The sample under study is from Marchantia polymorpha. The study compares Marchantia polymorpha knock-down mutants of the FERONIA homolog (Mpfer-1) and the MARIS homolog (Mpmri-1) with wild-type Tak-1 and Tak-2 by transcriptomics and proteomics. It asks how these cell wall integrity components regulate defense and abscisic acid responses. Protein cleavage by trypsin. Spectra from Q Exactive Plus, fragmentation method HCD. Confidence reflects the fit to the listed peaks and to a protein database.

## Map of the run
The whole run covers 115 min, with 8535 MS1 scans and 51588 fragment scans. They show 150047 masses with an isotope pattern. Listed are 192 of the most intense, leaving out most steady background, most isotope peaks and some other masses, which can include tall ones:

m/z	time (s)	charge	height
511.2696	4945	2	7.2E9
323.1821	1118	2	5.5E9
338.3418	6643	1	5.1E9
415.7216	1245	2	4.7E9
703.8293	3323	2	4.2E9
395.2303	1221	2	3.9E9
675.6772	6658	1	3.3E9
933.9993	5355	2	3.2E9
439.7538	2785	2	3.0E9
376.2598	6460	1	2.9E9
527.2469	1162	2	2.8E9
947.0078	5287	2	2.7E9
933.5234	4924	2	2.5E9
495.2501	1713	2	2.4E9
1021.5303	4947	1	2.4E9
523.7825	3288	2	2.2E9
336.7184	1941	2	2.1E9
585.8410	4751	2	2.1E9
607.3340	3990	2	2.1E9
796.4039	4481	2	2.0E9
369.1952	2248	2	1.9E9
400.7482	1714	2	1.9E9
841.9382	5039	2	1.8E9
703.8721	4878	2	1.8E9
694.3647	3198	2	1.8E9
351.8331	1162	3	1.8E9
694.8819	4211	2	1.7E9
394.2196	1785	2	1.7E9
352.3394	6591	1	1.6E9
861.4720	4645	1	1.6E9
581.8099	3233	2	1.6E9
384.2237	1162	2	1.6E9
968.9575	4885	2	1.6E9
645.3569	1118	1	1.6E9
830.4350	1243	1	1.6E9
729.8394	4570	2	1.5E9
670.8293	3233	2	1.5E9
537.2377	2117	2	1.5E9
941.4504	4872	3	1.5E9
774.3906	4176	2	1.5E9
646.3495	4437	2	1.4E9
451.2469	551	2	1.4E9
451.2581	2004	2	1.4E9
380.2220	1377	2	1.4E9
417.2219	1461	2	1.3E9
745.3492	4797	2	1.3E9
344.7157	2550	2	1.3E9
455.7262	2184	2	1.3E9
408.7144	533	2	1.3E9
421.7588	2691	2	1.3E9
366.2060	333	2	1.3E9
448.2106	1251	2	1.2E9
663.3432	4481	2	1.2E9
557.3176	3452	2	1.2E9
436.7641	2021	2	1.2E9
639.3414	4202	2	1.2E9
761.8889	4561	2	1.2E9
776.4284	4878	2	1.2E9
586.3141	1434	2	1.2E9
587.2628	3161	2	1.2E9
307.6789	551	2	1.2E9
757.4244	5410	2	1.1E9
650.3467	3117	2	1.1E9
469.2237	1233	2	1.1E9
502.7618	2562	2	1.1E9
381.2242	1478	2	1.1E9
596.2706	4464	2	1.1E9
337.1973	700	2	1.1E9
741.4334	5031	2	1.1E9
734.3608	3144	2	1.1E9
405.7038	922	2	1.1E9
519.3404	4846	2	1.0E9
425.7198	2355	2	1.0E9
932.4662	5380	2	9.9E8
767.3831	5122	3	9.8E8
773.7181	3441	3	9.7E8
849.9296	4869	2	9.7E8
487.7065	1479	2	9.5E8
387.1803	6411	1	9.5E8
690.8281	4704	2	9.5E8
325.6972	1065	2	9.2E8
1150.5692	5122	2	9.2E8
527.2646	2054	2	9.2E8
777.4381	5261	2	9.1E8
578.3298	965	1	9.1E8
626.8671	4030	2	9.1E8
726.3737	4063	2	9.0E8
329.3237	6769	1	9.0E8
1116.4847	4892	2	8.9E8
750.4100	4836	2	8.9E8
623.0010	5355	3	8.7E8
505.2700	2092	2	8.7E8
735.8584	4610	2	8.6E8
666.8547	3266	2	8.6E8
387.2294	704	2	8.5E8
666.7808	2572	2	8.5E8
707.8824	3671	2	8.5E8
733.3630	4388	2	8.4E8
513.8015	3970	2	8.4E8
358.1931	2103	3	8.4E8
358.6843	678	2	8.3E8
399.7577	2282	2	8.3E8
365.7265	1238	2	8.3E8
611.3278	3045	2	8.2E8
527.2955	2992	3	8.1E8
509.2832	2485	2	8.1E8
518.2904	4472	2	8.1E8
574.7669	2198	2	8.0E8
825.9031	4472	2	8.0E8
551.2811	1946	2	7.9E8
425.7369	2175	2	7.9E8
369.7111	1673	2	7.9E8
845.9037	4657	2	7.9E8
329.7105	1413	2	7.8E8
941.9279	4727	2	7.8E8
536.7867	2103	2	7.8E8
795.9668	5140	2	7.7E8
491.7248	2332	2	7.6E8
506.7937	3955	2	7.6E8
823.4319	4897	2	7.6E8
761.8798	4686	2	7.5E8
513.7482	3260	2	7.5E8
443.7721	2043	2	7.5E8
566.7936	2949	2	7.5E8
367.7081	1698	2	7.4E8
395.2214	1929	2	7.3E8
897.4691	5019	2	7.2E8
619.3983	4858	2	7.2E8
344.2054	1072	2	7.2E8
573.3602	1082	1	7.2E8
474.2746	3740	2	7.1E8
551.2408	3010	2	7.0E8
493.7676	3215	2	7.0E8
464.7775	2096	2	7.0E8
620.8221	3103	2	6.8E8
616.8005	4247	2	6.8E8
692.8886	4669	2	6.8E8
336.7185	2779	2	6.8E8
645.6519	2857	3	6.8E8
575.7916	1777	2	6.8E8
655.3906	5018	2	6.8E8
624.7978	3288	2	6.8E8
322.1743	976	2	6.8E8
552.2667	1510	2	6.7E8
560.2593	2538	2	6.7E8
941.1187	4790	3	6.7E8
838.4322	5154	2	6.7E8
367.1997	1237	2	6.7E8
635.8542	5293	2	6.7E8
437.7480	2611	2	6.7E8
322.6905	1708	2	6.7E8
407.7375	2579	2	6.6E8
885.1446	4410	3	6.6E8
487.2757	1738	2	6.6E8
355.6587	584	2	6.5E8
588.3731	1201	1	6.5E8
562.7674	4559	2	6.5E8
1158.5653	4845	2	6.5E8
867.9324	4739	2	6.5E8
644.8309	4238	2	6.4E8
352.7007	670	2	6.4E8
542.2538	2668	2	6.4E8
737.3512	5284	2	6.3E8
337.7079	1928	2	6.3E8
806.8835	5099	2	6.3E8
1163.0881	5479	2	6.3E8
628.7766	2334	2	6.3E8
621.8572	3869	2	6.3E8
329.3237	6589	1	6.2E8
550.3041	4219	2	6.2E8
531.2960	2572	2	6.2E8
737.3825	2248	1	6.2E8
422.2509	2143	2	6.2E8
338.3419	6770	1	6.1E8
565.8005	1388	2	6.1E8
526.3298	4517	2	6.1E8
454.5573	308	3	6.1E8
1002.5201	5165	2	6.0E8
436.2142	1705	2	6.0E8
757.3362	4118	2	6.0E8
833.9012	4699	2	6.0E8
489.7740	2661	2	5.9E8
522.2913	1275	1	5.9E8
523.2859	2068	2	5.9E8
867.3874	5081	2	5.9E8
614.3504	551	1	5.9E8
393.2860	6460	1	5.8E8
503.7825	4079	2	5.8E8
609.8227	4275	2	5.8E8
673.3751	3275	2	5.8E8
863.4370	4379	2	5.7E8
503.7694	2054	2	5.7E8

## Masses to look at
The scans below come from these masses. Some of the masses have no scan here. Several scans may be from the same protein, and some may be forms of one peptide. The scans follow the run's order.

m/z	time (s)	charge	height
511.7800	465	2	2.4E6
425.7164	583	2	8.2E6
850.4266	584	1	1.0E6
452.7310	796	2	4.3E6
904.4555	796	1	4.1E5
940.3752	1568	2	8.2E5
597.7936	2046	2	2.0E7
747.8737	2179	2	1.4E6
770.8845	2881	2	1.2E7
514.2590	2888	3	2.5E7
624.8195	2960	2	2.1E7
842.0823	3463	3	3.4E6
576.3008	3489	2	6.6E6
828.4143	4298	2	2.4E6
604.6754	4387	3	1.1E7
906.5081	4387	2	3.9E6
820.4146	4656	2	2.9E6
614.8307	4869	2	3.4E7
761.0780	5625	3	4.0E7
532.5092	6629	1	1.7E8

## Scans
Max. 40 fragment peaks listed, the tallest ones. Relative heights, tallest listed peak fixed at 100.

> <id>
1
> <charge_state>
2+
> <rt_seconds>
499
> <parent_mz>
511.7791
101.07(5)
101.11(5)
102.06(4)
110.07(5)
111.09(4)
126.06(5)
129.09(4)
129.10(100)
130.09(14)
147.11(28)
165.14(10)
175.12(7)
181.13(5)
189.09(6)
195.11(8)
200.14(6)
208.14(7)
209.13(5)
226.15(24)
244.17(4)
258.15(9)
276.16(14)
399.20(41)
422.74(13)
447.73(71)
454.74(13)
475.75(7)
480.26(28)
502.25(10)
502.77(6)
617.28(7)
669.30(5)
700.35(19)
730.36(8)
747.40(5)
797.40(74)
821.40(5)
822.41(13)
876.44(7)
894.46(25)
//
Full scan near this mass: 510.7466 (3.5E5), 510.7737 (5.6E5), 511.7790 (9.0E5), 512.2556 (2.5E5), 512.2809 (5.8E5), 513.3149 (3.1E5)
Labelled peaks:
  147.11 y1 +K
  276.16 y2 +E
  502.25 y4 +PE
  700.35 y6 +PT
  797.40 y7 +P
  399.20 y7++
  894.46 y8 +P
  447.73 y8++
  226.15 b2 +KP
  747.40 b7
  876.44 b8 +E
  129.10 y1-H2O
  130.09 y1-NH3
  258.15 y2-H2O
  208.14 b2-H2O
  209.13 b2-NH3
  101.11 a1
  195.11 internal-PP
  102.06 imm(E)
Best candidate: KPPPTPEEK [almost certain, 99%]
Protein: Uncharacterized protein (AXG93_4486s1060, A0A176WBD5)

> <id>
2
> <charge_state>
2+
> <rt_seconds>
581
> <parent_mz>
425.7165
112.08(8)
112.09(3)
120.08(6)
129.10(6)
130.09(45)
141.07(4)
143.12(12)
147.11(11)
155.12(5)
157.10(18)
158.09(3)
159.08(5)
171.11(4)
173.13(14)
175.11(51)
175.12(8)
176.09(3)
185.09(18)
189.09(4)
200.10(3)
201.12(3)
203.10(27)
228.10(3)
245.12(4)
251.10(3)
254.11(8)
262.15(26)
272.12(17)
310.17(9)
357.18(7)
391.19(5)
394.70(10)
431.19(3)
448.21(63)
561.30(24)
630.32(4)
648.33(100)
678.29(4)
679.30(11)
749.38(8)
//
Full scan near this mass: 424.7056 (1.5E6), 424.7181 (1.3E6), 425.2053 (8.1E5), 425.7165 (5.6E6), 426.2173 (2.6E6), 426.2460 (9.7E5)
Labelled peaks:
  175.12 y1 +R
  262.15 y2 +S
  391.19 y3 +E
  448.21 y4 +G
  561.30 y5 +I
  648.33 y6 +S
  749.38 y7 +T
  203.10 b2 +TT
  158.09 y1-NH3
  245.12 y2-NH3
  431.19 y4-NH3
  630.32 y6-H2O
  185.09 b2-H2O
  272.12 b3-H2O
  175.11 a2
  143.12 internal-IG-CO
  171.11 internal-IG
  173.13 internal-SI-CO
  189.09 internal-TS
  201.12 internal-SI
  112.09 imm(R-NH3)
Best candidate: TTSIGESR [almost certain, 99%]
Protein: RRM domain-containing protein (AXG93_3040s1350, A0A176VZU7)

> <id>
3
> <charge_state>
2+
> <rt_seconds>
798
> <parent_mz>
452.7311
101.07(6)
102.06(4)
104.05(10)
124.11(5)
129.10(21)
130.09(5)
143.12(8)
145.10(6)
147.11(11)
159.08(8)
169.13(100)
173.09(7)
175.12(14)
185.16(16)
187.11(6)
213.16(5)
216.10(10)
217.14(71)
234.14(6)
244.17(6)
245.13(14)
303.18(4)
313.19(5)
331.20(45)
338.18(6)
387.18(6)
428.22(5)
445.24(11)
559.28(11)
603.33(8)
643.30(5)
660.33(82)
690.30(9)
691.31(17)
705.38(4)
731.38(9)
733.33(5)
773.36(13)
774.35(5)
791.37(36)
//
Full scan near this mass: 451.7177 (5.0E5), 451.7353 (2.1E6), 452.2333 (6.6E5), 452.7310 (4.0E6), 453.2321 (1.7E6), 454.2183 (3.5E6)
Labelled peaks:
  147.11 y1 +K
  234.14 y2 +S
  331.20 y3 +P
  445.24 y4 +N
  559.28 y5 +N
  660.33 y6 +T
  791.37 y7 +M
  245.13 b2 +LM
  129.10 y1-H2O
  130.09 y1-NH3
  313.19 y3-H2O
  428.22 y4-NH3
  643.30 y6-NH3
  773.36 y7-H2O
  774.35 y7-NH3
  387.18 y7-H2O++
  217.14 a2
  216.10 internal-TN
  104.05 imm(M)
Best candidate: LMTNNPSK [almost certain, 99%]
Protein: GTP cyclohydrolase II domain-containing protein (AXG93_2402s1330, A0A176VTD7)

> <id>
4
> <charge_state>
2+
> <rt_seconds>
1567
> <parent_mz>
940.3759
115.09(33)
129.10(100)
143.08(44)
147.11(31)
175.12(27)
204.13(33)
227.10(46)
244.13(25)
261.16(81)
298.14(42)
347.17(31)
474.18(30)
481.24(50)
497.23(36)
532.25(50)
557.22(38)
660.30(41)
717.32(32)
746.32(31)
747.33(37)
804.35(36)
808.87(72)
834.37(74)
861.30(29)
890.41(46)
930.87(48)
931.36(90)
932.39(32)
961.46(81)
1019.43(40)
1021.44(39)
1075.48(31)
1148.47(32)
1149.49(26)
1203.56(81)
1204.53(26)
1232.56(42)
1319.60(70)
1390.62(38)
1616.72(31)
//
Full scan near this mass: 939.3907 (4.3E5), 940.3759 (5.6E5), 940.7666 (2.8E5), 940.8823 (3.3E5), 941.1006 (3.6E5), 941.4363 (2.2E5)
Labelled peaks: none made
Best candidate: unidentified

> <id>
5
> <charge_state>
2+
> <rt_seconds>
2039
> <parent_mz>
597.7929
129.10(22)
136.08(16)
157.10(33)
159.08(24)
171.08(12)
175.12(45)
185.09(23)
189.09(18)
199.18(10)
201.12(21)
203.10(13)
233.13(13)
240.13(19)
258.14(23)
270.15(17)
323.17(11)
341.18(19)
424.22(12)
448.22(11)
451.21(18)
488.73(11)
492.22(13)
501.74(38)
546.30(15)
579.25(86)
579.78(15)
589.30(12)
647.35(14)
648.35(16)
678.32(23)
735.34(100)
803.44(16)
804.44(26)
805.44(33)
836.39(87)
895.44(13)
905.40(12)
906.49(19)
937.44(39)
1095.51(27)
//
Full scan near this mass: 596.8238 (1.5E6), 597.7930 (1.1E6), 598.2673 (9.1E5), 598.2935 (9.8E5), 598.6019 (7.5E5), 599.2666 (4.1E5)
Labelled peaks:
  175.12 y1 +R
  492.22 y4 +AMD
  579.25 y5 +S
  678.32 y6 +V
  735.34 y7 +G
  836.39 y8 +T
  937.44 y9 +T
  1095.51 y11 +GT
  157.10 b2 +VG
  258.14 b3 +T
  240.13 b3-H2O
  341.18 b4-H2O
  129.10 a2
  159.08 internal-GT
  185.09 internal-TT-H2O
  203.10 internal-TT
Best candidate: VGTTTGVSAMDR [almost certain, 99%]
Protein: GTP cyclohydrolase II domain-containing protein (AXG93_2402s1330, A0A176VTD7)

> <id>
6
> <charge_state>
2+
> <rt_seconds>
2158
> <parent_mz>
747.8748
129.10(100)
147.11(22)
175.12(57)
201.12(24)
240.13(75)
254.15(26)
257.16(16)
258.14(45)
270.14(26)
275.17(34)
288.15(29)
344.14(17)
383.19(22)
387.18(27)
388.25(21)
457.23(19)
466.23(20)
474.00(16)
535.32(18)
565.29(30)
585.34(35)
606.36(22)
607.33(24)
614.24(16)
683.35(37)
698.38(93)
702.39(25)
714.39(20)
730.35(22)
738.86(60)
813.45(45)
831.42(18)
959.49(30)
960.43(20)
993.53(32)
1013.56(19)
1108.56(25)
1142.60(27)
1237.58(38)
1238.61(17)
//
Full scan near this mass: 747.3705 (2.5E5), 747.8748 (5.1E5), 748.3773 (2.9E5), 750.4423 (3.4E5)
Labelled peaks:
  147.11 y1 +K
  275.17 y2 +Q
  388.25 y3 +L
  535.32 y4 +F
  606.36 y5 +A
  993.53 y9
  1108.56 y10 +D
  1237.58 y11 +E
  683.35 y12++ +K
  258.14 b2 +EK
  387.18 b3 +E
  960.43 b9
  129.10 y1-H2O
  257.16 y2-H2O
  240.13 b2-H2O
  738.86 precursor-H2O++
Best candidate: EKEDGTTQAFLQK [almost certain, 99%]
Protein: UBR-type domain-containing protein (Mp_5g09100, A0AAF6BGH2)

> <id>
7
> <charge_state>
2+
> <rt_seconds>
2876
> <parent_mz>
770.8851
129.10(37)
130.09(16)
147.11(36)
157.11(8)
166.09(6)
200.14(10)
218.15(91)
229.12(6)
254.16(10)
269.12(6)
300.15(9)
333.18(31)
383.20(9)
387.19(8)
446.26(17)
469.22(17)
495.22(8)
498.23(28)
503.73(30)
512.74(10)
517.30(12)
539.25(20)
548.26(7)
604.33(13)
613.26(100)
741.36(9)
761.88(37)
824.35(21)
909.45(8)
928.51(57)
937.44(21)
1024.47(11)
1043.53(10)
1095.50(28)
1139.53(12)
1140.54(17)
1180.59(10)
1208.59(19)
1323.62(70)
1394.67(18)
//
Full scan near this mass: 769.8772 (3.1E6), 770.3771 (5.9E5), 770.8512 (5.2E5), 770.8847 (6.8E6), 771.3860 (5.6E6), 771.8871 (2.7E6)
Labelled peaks:
  147.11 y1 +K
  218.15 y2 +A
  333.18 y3 +D
  446.26 y4 +L
  517.30 y5 +A
  604.33 y6 +S
  928.51 y9 +PNL
  1043.53 y10 +D
  254.16 b2 +RP
  383.20 b3 +E
  498.23 b4 +D
  613.26 b5 +D
  824.35 b7 +PN
  937.44 b8 +L
  469.22 b8++
  1024.47 b9 +S
  512.74 b9++
  1095.50 b10 +A
  548.26 b10++
  1208.59 b11 +L
  1323.62 b12 +D
  1394.67 b13 +A
  129.10 y1-H2O
  130.09 y1-NH3
  200.14 y2-H2O
  503.73 b9-H2O++
  539.25 b10-H2O++
  909.45 a8
  1180.59 a11
  761.88 precursor-H2O++
  229.12 internal-LD
  300.15 internal-ALD
  387.19 internal-SALD
Best candidate: RPEDDPNLSALDAK [almost certain, 99%]
Protein: Uncharacterized protein (AXG93_4486s1060, A0A176WBD5)

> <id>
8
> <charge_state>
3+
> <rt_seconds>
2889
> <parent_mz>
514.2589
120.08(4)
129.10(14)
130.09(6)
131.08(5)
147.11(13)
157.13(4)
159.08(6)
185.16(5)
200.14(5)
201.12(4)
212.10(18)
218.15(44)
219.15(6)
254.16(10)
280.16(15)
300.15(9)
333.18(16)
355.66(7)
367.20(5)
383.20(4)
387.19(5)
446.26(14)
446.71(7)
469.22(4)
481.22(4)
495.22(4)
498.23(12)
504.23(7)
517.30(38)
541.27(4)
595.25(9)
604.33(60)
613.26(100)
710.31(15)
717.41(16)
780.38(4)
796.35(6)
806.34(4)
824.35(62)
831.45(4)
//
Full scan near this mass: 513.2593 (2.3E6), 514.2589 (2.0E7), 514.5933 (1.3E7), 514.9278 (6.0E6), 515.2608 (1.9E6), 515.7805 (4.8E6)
Same neutral mass as scan 7, in a different charge state and at about the same time. Shared peaks include that scan's b7, b8++, y1, y2, y3, y4, y5 and y6.
Labelled peaks:
  147.11 y1 +K
  218.15 y2 +A
  333.18 y3 +D
  446.26 y4 +L
  517.30 y5 +A
  604.33 y6 +S
  717.41 y7 +L
  831.45 y8 +N
  254.16 b2 +RP
  383.20 b3 +E
  498.23 b4 +D
  613.26 b5 +D
  710.31 b6 +P
  355.66 b6++
  824.35 b7 +N
  469.22 b8++ +L
  129.10 y1-H2O
  130.09 y1-NH3
  200.14 y2-H2O
  201.12 y2-NH3
  595.25 b5-H2O
  806.34 b7-H2O
  504.23 b9-NH3++
  796.35 a7
  131.08 internal-SA-CO
  159.08 internal-SA
  212.10 internal-PN
  300.15 internal-ALD
  387.19 internal-SALD
Best candidate: RPEDDPNLSALDAK [almost certain, 99%]
Protein: Uncharacterized protein (AXG93_4486s1060, A0A176WBD5)

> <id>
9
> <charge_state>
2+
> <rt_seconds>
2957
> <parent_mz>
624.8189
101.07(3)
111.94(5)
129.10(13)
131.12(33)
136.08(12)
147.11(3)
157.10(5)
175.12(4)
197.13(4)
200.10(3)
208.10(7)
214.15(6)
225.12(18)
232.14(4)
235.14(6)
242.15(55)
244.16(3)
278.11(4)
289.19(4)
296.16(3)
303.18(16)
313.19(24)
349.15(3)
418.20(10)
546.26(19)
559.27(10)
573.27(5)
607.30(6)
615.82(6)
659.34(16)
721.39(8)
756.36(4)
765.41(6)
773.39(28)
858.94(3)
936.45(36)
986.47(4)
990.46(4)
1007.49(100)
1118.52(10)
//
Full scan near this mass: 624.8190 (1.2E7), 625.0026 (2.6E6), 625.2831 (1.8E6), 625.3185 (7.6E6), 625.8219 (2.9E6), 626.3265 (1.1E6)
Labelled peaks:
  175.12 y1 +R
  232.14 y2 +G
  303.18 y3 +A
  418.20 y4 +D
  546.26 y5 +Q
  659.34 y6 +L
  773.39 y7 +N
  936.45 y8 +Y
  1007.49 y9 +A
  242.15 b2 +LQ
  313.19 b3 +A
  756.36 y7-NH3
  990.46 y9-NH3
  1118.52 y10-NH3
  559.27 y10-H2O++
  225.12 b2-NH3
  296.16 b3-NH3
  573.27 b5-NH3
  214.15 a2
  200.10 internal-QA
  278.11 internal-YN
  349.15 internal-AYN
  101.07 imm(Q)
  136.08 imm(Y)
Best candidate: LQAYNLQDAGR [almost certain, 99%]
Protein: GTP cyclohydrolase II domain-containing protein (AXG93_2402s1330, A0A176VTD7)

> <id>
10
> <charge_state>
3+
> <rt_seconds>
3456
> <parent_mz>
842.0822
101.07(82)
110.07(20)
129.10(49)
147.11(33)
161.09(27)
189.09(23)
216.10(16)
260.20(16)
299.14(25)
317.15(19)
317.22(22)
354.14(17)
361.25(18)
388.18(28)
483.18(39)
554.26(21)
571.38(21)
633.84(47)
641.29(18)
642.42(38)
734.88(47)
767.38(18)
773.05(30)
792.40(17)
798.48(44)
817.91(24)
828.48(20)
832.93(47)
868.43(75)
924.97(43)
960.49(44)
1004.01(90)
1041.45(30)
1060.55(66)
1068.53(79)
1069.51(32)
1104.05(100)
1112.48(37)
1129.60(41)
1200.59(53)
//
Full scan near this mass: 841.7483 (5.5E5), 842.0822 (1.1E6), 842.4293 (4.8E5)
Labelled peaks:
  147.11 y1 +K
  260.20 y2 +L
  317.22 y3 +G
  1060.55 y10
  767.38 y14++
  817.91 y15++ +T
  868.43 y16++ +T
  924.97 y17++ +L
  960.49 y18++ +A
  1004.01 y19++ +S
  1068.53 y20++ +E
  1104.05 y21++ +A
  189.09 b2 +TS
  317.15 b3 +Q
  388.18 b4 +A
  129.10 y1-H2O
  299.14 b3-H2O
  161.09 a2
  216.10 internal-SQ
  101.07 imm(Q)
Best candidate: TSQAESALTTSEEKPEETTSVGLK picked at isotope +1 [almost certain, 99%]
Protein: UBR-type domain-containing protein (Mp_5g09100, A0AAF6BGH2)

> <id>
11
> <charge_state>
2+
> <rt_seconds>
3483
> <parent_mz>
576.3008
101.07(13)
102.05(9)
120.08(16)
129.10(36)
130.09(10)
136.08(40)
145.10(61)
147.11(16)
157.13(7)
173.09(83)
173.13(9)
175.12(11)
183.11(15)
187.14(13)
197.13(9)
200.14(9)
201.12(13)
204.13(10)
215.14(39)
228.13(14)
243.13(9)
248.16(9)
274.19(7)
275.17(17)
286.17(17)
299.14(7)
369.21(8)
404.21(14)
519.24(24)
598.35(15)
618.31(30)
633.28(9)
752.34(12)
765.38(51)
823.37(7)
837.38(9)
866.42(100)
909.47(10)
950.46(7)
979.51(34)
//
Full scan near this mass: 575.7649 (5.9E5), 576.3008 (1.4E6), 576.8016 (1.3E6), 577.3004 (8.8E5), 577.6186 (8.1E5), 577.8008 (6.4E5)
Labelled peaks:
  147.11 y1 +K
  204.13 y2 +G
  275.17 y3 +A
  404.21 y4 +E
  519.24 y5 +D
  618.31 y6 +V
  765.38 y7 +F
  866.42 y8 +T
  979.51 y9 +I
  173.09 b2 +TA
  286.17 b3 +I
  129.10 y1-H2O
  130.09 y1-NH3
  369.21 b4-H2O
  145.10 a2
  187.14 internal-IT-CO
  197.13 internal-IT-H2O
  215.14 internal-IT
  102.05 imm(E)
  120.08 imm(F)
Best candidate: TAITFVDEAGK [almost certain, 99%]
Protein: Plasma membrane ATPase (Mp_3g07710, A0AAF6AYG4)

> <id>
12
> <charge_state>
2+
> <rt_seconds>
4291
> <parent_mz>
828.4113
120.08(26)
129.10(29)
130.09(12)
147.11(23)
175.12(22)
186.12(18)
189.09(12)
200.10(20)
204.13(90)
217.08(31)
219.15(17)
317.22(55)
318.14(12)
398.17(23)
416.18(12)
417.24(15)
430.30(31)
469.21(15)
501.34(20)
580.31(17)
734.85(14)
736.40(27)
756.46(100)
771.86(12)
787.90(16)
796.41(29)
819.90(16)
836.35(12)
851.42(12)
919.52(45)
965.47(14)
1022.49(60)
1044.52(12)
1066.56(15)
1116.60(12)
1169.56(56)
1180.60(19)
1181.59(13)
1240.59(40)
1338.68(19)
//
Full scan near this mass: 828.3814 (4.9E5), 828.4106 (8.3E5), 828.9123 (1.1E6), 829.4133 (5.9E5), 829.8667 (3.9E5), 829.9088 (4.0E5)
Labelled peaks:
  147.11 y1 +K
  204.13 y2 +G
  317.22 y3 +L
  430.30 y4 +L
  501.34 y5 +A
  756.46 y8 +PSA
  919.52 y9 +Y
  1066.56 y10 +M(ox)
  1180.60 y11 +N
  1338.68 y13 +GT
  771.86 y15++ +GM(ox)
  318.14 b3 +LGM(ox)
  129.10 y1-H2O
  130.09 y1-NH3
  186.12 y2-H2O
  1116.60 y11-CH4SO
  734.85 y14-NH3++
  796.41 precursor-CH4SO++
  819.90 precursor-NH3++
Best candidate: LGM(ox)GTNM(ox)YPSAALLGK [almost certain, 99%]
Protein: Plasma membrane ATPase (Mp_3g07710, A0AAF6AYG4)

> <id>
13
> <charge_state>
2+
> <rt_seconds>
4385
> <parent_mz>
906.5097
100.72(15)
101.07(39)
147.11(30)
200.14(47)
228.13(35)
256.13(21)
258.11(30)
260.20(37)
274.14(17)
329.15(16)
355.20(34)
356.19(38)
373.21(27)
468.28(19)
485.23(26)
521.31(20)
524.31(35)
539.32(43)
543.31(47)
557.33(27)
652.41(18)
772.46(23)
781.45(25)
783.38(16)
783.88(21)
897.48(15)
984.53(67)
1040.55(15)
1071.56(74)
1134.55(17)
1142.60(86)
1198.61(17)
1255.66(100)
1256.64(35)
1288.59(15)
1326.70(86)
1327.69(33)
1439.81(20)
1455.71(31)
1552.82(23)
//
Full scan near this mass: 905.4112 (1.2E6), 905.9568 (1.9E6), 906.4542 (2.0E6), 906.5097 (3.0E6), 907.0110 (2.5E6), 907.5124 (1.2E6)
Labelled peaks:
  147.11 y1 +K
  260.20 y2 +L
  543.31 y5 +PAD
  772.46 y7 +TK
  984.53 y9 +PD
  1071.56 y10 +S
  1142.60 y11 +A
  1439.81 y14 +LAL
  274.14 b3 +TAT
  373.21 b4 +V
  557.33 b6 +LA
  1552.82 b16
  256.13 b3-H2O
  355.20 b4-H2O
  468.28 b5-H2O
  539.32 b6-H2O
  652.41 b7-H2O
Best candidate: TATVLALASPDTKPADLK [almost certain, 99%]
Protein: GTP cyclohydrolase II domain-containing protein (AXG93_2402s1330, A0A176VTD7)
Another precursor seems to contribute: NLQEAGGTC(cam)VSAVYTLK, charge 2, m/z 905.95; its peaks: b2 228.13, b3 356.19, b4 485.23, y4 524.31, y7 781.45, y9 1040.55, y11 1198.61, y14 1455.71

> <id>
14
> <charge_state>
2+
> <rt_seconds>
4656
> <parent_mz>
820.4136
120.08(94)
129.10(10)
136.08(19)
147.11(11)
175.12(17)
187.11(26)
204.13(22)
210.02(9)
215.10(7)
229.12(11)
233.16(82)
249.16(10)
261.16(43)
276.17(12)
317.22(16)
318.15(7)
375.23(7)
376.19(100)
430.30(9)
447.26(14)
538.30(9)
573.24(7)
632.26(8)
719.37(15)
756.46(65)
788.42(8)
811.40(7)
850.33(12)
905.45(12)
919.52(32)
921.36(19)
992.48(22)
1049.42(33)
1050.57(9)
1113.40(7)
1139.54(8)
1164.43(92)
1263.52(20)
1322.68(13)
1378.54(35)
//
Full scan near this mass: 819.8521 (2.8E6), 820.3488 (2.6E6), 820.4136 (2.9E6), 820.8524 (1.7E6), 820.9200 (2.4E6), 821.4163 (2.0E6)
Against scan 12, the neutral mass is about 16.00 Da lighter. The peaks in common include scan 12's b3, y1, y2, y3, y4, y8 and y9. Shifted by that mass: scan 12's y10 to 1050.57, y13 to 1322.68.
Labelled peaks:
  147.11 y1 +K
  204.13 y2 +G
  317.22 y3 +L
  430.30 y4 +L
  756.46 y8
  919.52 y9 +Y
  1050.57 y10 +M
  1322.68 y13 +GTN
  318.15 b3 +LGM(ox)
  129.10 y1-H2O
  187.11 y2-NH3
  788.42 precursor-CH4SO++
  811.40 precursor-H2O++
  136.08 imm(Y)
Best candidate: LGM(ox)GTNMYPSAALLGK [almost certain, 99%]
Protein: Plasma membrane ATPase (Mp_3g07710, A0AAF6AYG4)

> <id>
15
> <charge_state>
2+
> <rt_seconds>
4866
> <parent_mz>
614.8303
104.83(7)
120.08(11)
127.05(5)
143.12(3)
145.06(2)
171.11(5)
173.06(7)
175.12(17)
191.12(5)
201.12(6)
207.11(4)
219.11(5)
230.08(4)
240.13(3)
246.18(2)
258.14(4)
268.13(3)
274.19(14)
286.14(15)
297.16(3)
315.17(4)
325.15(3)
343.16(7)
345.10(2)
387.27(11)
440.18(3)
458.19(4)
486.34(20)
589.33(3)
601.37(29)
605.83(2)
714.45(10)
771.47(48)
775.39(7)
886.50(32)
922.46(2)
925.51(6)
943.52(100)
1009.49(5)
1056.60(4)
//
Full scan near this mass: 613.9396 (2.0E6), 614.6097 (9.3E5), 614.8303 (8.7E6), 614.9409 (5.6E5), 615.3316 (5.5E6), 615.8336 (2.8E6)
Labelled peaks:
  175.12 y1 +R
  274.19 y2 +V
  387.27 y3 +L
  486.34 y4 +V
  601.37 y5 +D
  714.45 y6 +L
  771.47 y7 +G
  886.50 y8 +D
  943.52 y9 +G
  1056.60 y10 +I
  173.06 b2 +GD
  286.14 b3 +I
  343.16 b4 +G
  458.19 b5 +D
  925.51 y9-H2O
  268.13 b3-H2O
  325.15 b4-H2O
  440.18 b5-H2O
  145.06 a2
  258.14 a3
  315.17 a4
  605.83 precursor-H2O++
  143.12 internal-IG-CO
  171.11 internal-IG
  230.08 internal-GDG
Best candidate: GDIGDGLDVLVR [almost certain, 99%]
Protein: GTP cyclohydrolase II domain-containing protein (AXG93_2402s1330, A0A176VTD7)

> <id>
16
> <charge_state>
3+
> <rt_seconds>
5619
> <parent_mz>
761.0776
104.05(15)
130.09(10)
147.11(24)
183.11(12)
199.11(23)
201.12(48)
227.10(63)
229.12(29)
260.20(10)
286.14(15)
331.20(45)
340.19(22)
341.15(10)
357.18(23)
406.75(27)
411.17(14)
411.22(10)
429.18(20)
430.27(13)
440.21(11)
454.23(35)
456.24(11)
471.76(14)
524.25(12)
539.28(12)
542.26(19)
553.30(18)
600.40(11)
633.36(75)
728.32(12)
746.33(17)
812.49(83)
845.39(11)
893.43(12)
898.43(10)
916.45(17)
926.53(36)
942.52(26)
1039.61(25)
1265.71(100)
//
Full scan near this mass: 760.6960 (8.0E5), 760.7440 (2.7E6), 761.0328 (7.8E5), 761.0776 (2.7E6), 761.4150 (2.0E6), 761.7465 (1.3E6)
Labelled peaks: none made
Best candidate: no reliable match

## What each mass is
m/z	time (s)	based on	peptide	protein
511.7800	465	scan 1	KPPPTPEEK	Uncharacterized protein (A0A176WBD5)
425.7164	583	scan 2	TTSIGESR	RRM domain-containing protein (A0A176VZU7)
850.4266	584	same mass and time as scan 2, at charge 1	TTSIGESR	RRM domain-containing protein (A0A176VZU7)
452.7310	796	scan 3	LMTNNPSK	GTP cyclohydrolase II domain-containing protein (A0A176VTD7)
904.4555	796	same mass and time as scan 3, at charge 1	LMTNNPSK	GTP cyclohydrolase II domain-containing protein (A0A176VTD7)
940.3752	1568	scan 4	no label	-
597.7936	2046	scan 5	VGTTTGVSAMDR	GTP cyclohydrolase II domain-containing protein (A0A176VTD7)
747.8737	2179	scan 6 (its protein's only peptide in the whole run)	EKEDGTTQAFLQK	UBR-type domain-containing protein (A0AAF6BGH2) (rests on one peptide)
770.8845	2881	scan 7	RPEDDPNLSALDAK	Uncharacterized protein (A0A176WBD5)
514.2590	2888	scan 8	RPEDDPNLSALDAK	Uncharacterized protein (A0A176WBD5)
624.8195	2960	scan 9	LQAYNLQDAGR	GTP cyclohydrolase II domain-containing protein (A0A176VTD7)
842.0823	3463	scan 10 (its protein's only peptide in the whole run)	TSQAESALTTSEEKPEETTSVGLK picked at isotope +1	UBR-type domain-containing protein (A0AAF6BGH2) (rests on one peptide)
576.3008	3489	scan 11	TAITFVDEAGK	Plasma membrane ATPase (A0AAF6AYG4)
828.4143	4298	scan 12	LGM(ox)GTNM(ox)YPSAALLGK	Plasma membrane ATPase (A0AAF6AYG4)
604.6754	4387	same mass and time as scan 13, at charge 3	TATVLALASPDTKPADLK	GTP cyclohydrolase II domain-containing protein (A0A176VTD7)
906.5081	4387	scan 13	TATVLALASPDTKPADLK	GTP cyclohydrolase II domain-containing protein (A0A176VTD7)
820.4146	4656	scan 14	LGM(ox)GTNMYPSAALLGK	Plasma membrane ATPase (A0AAF6AYG4)
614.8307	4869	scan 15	GDIGDGLDVLVR	GTP cyclohydrolase II domain-containing protein (A0A176VTD7)
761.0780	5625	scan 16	no label	-
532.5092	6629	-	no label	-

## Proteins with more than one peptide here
- Scans 1, 7 and 8: 2 peptides of Uncharacterized protein (AXG93_4486s1060, A0A176WBD5). These scans cover residues 252-274 of its 315 residues.
- Scans 3, 5, 9, 13 and 15: 5 peptides of GTP cyclohydrolase II domain-containing protein (AXG93_2402s1330, A0A176VTD7). These scans cover residues 229-258, 378-389, 443-453 and 488-495 of its 557 residues.
- Scans 6 and 10: 2 peptides of UBR-type domain-containing protein (Mp_5g09100, A0AAF6BGH2). These scans cover residues 294-317 and 376-388 of its 441 residues.
- Scans 11, 12 and 14: 2 peptides of Plasma membrane ATPase (Mp_3g07710, A0AAF6AYG4). These scans cover residues 407-417 and 525-540 of its 946 residues.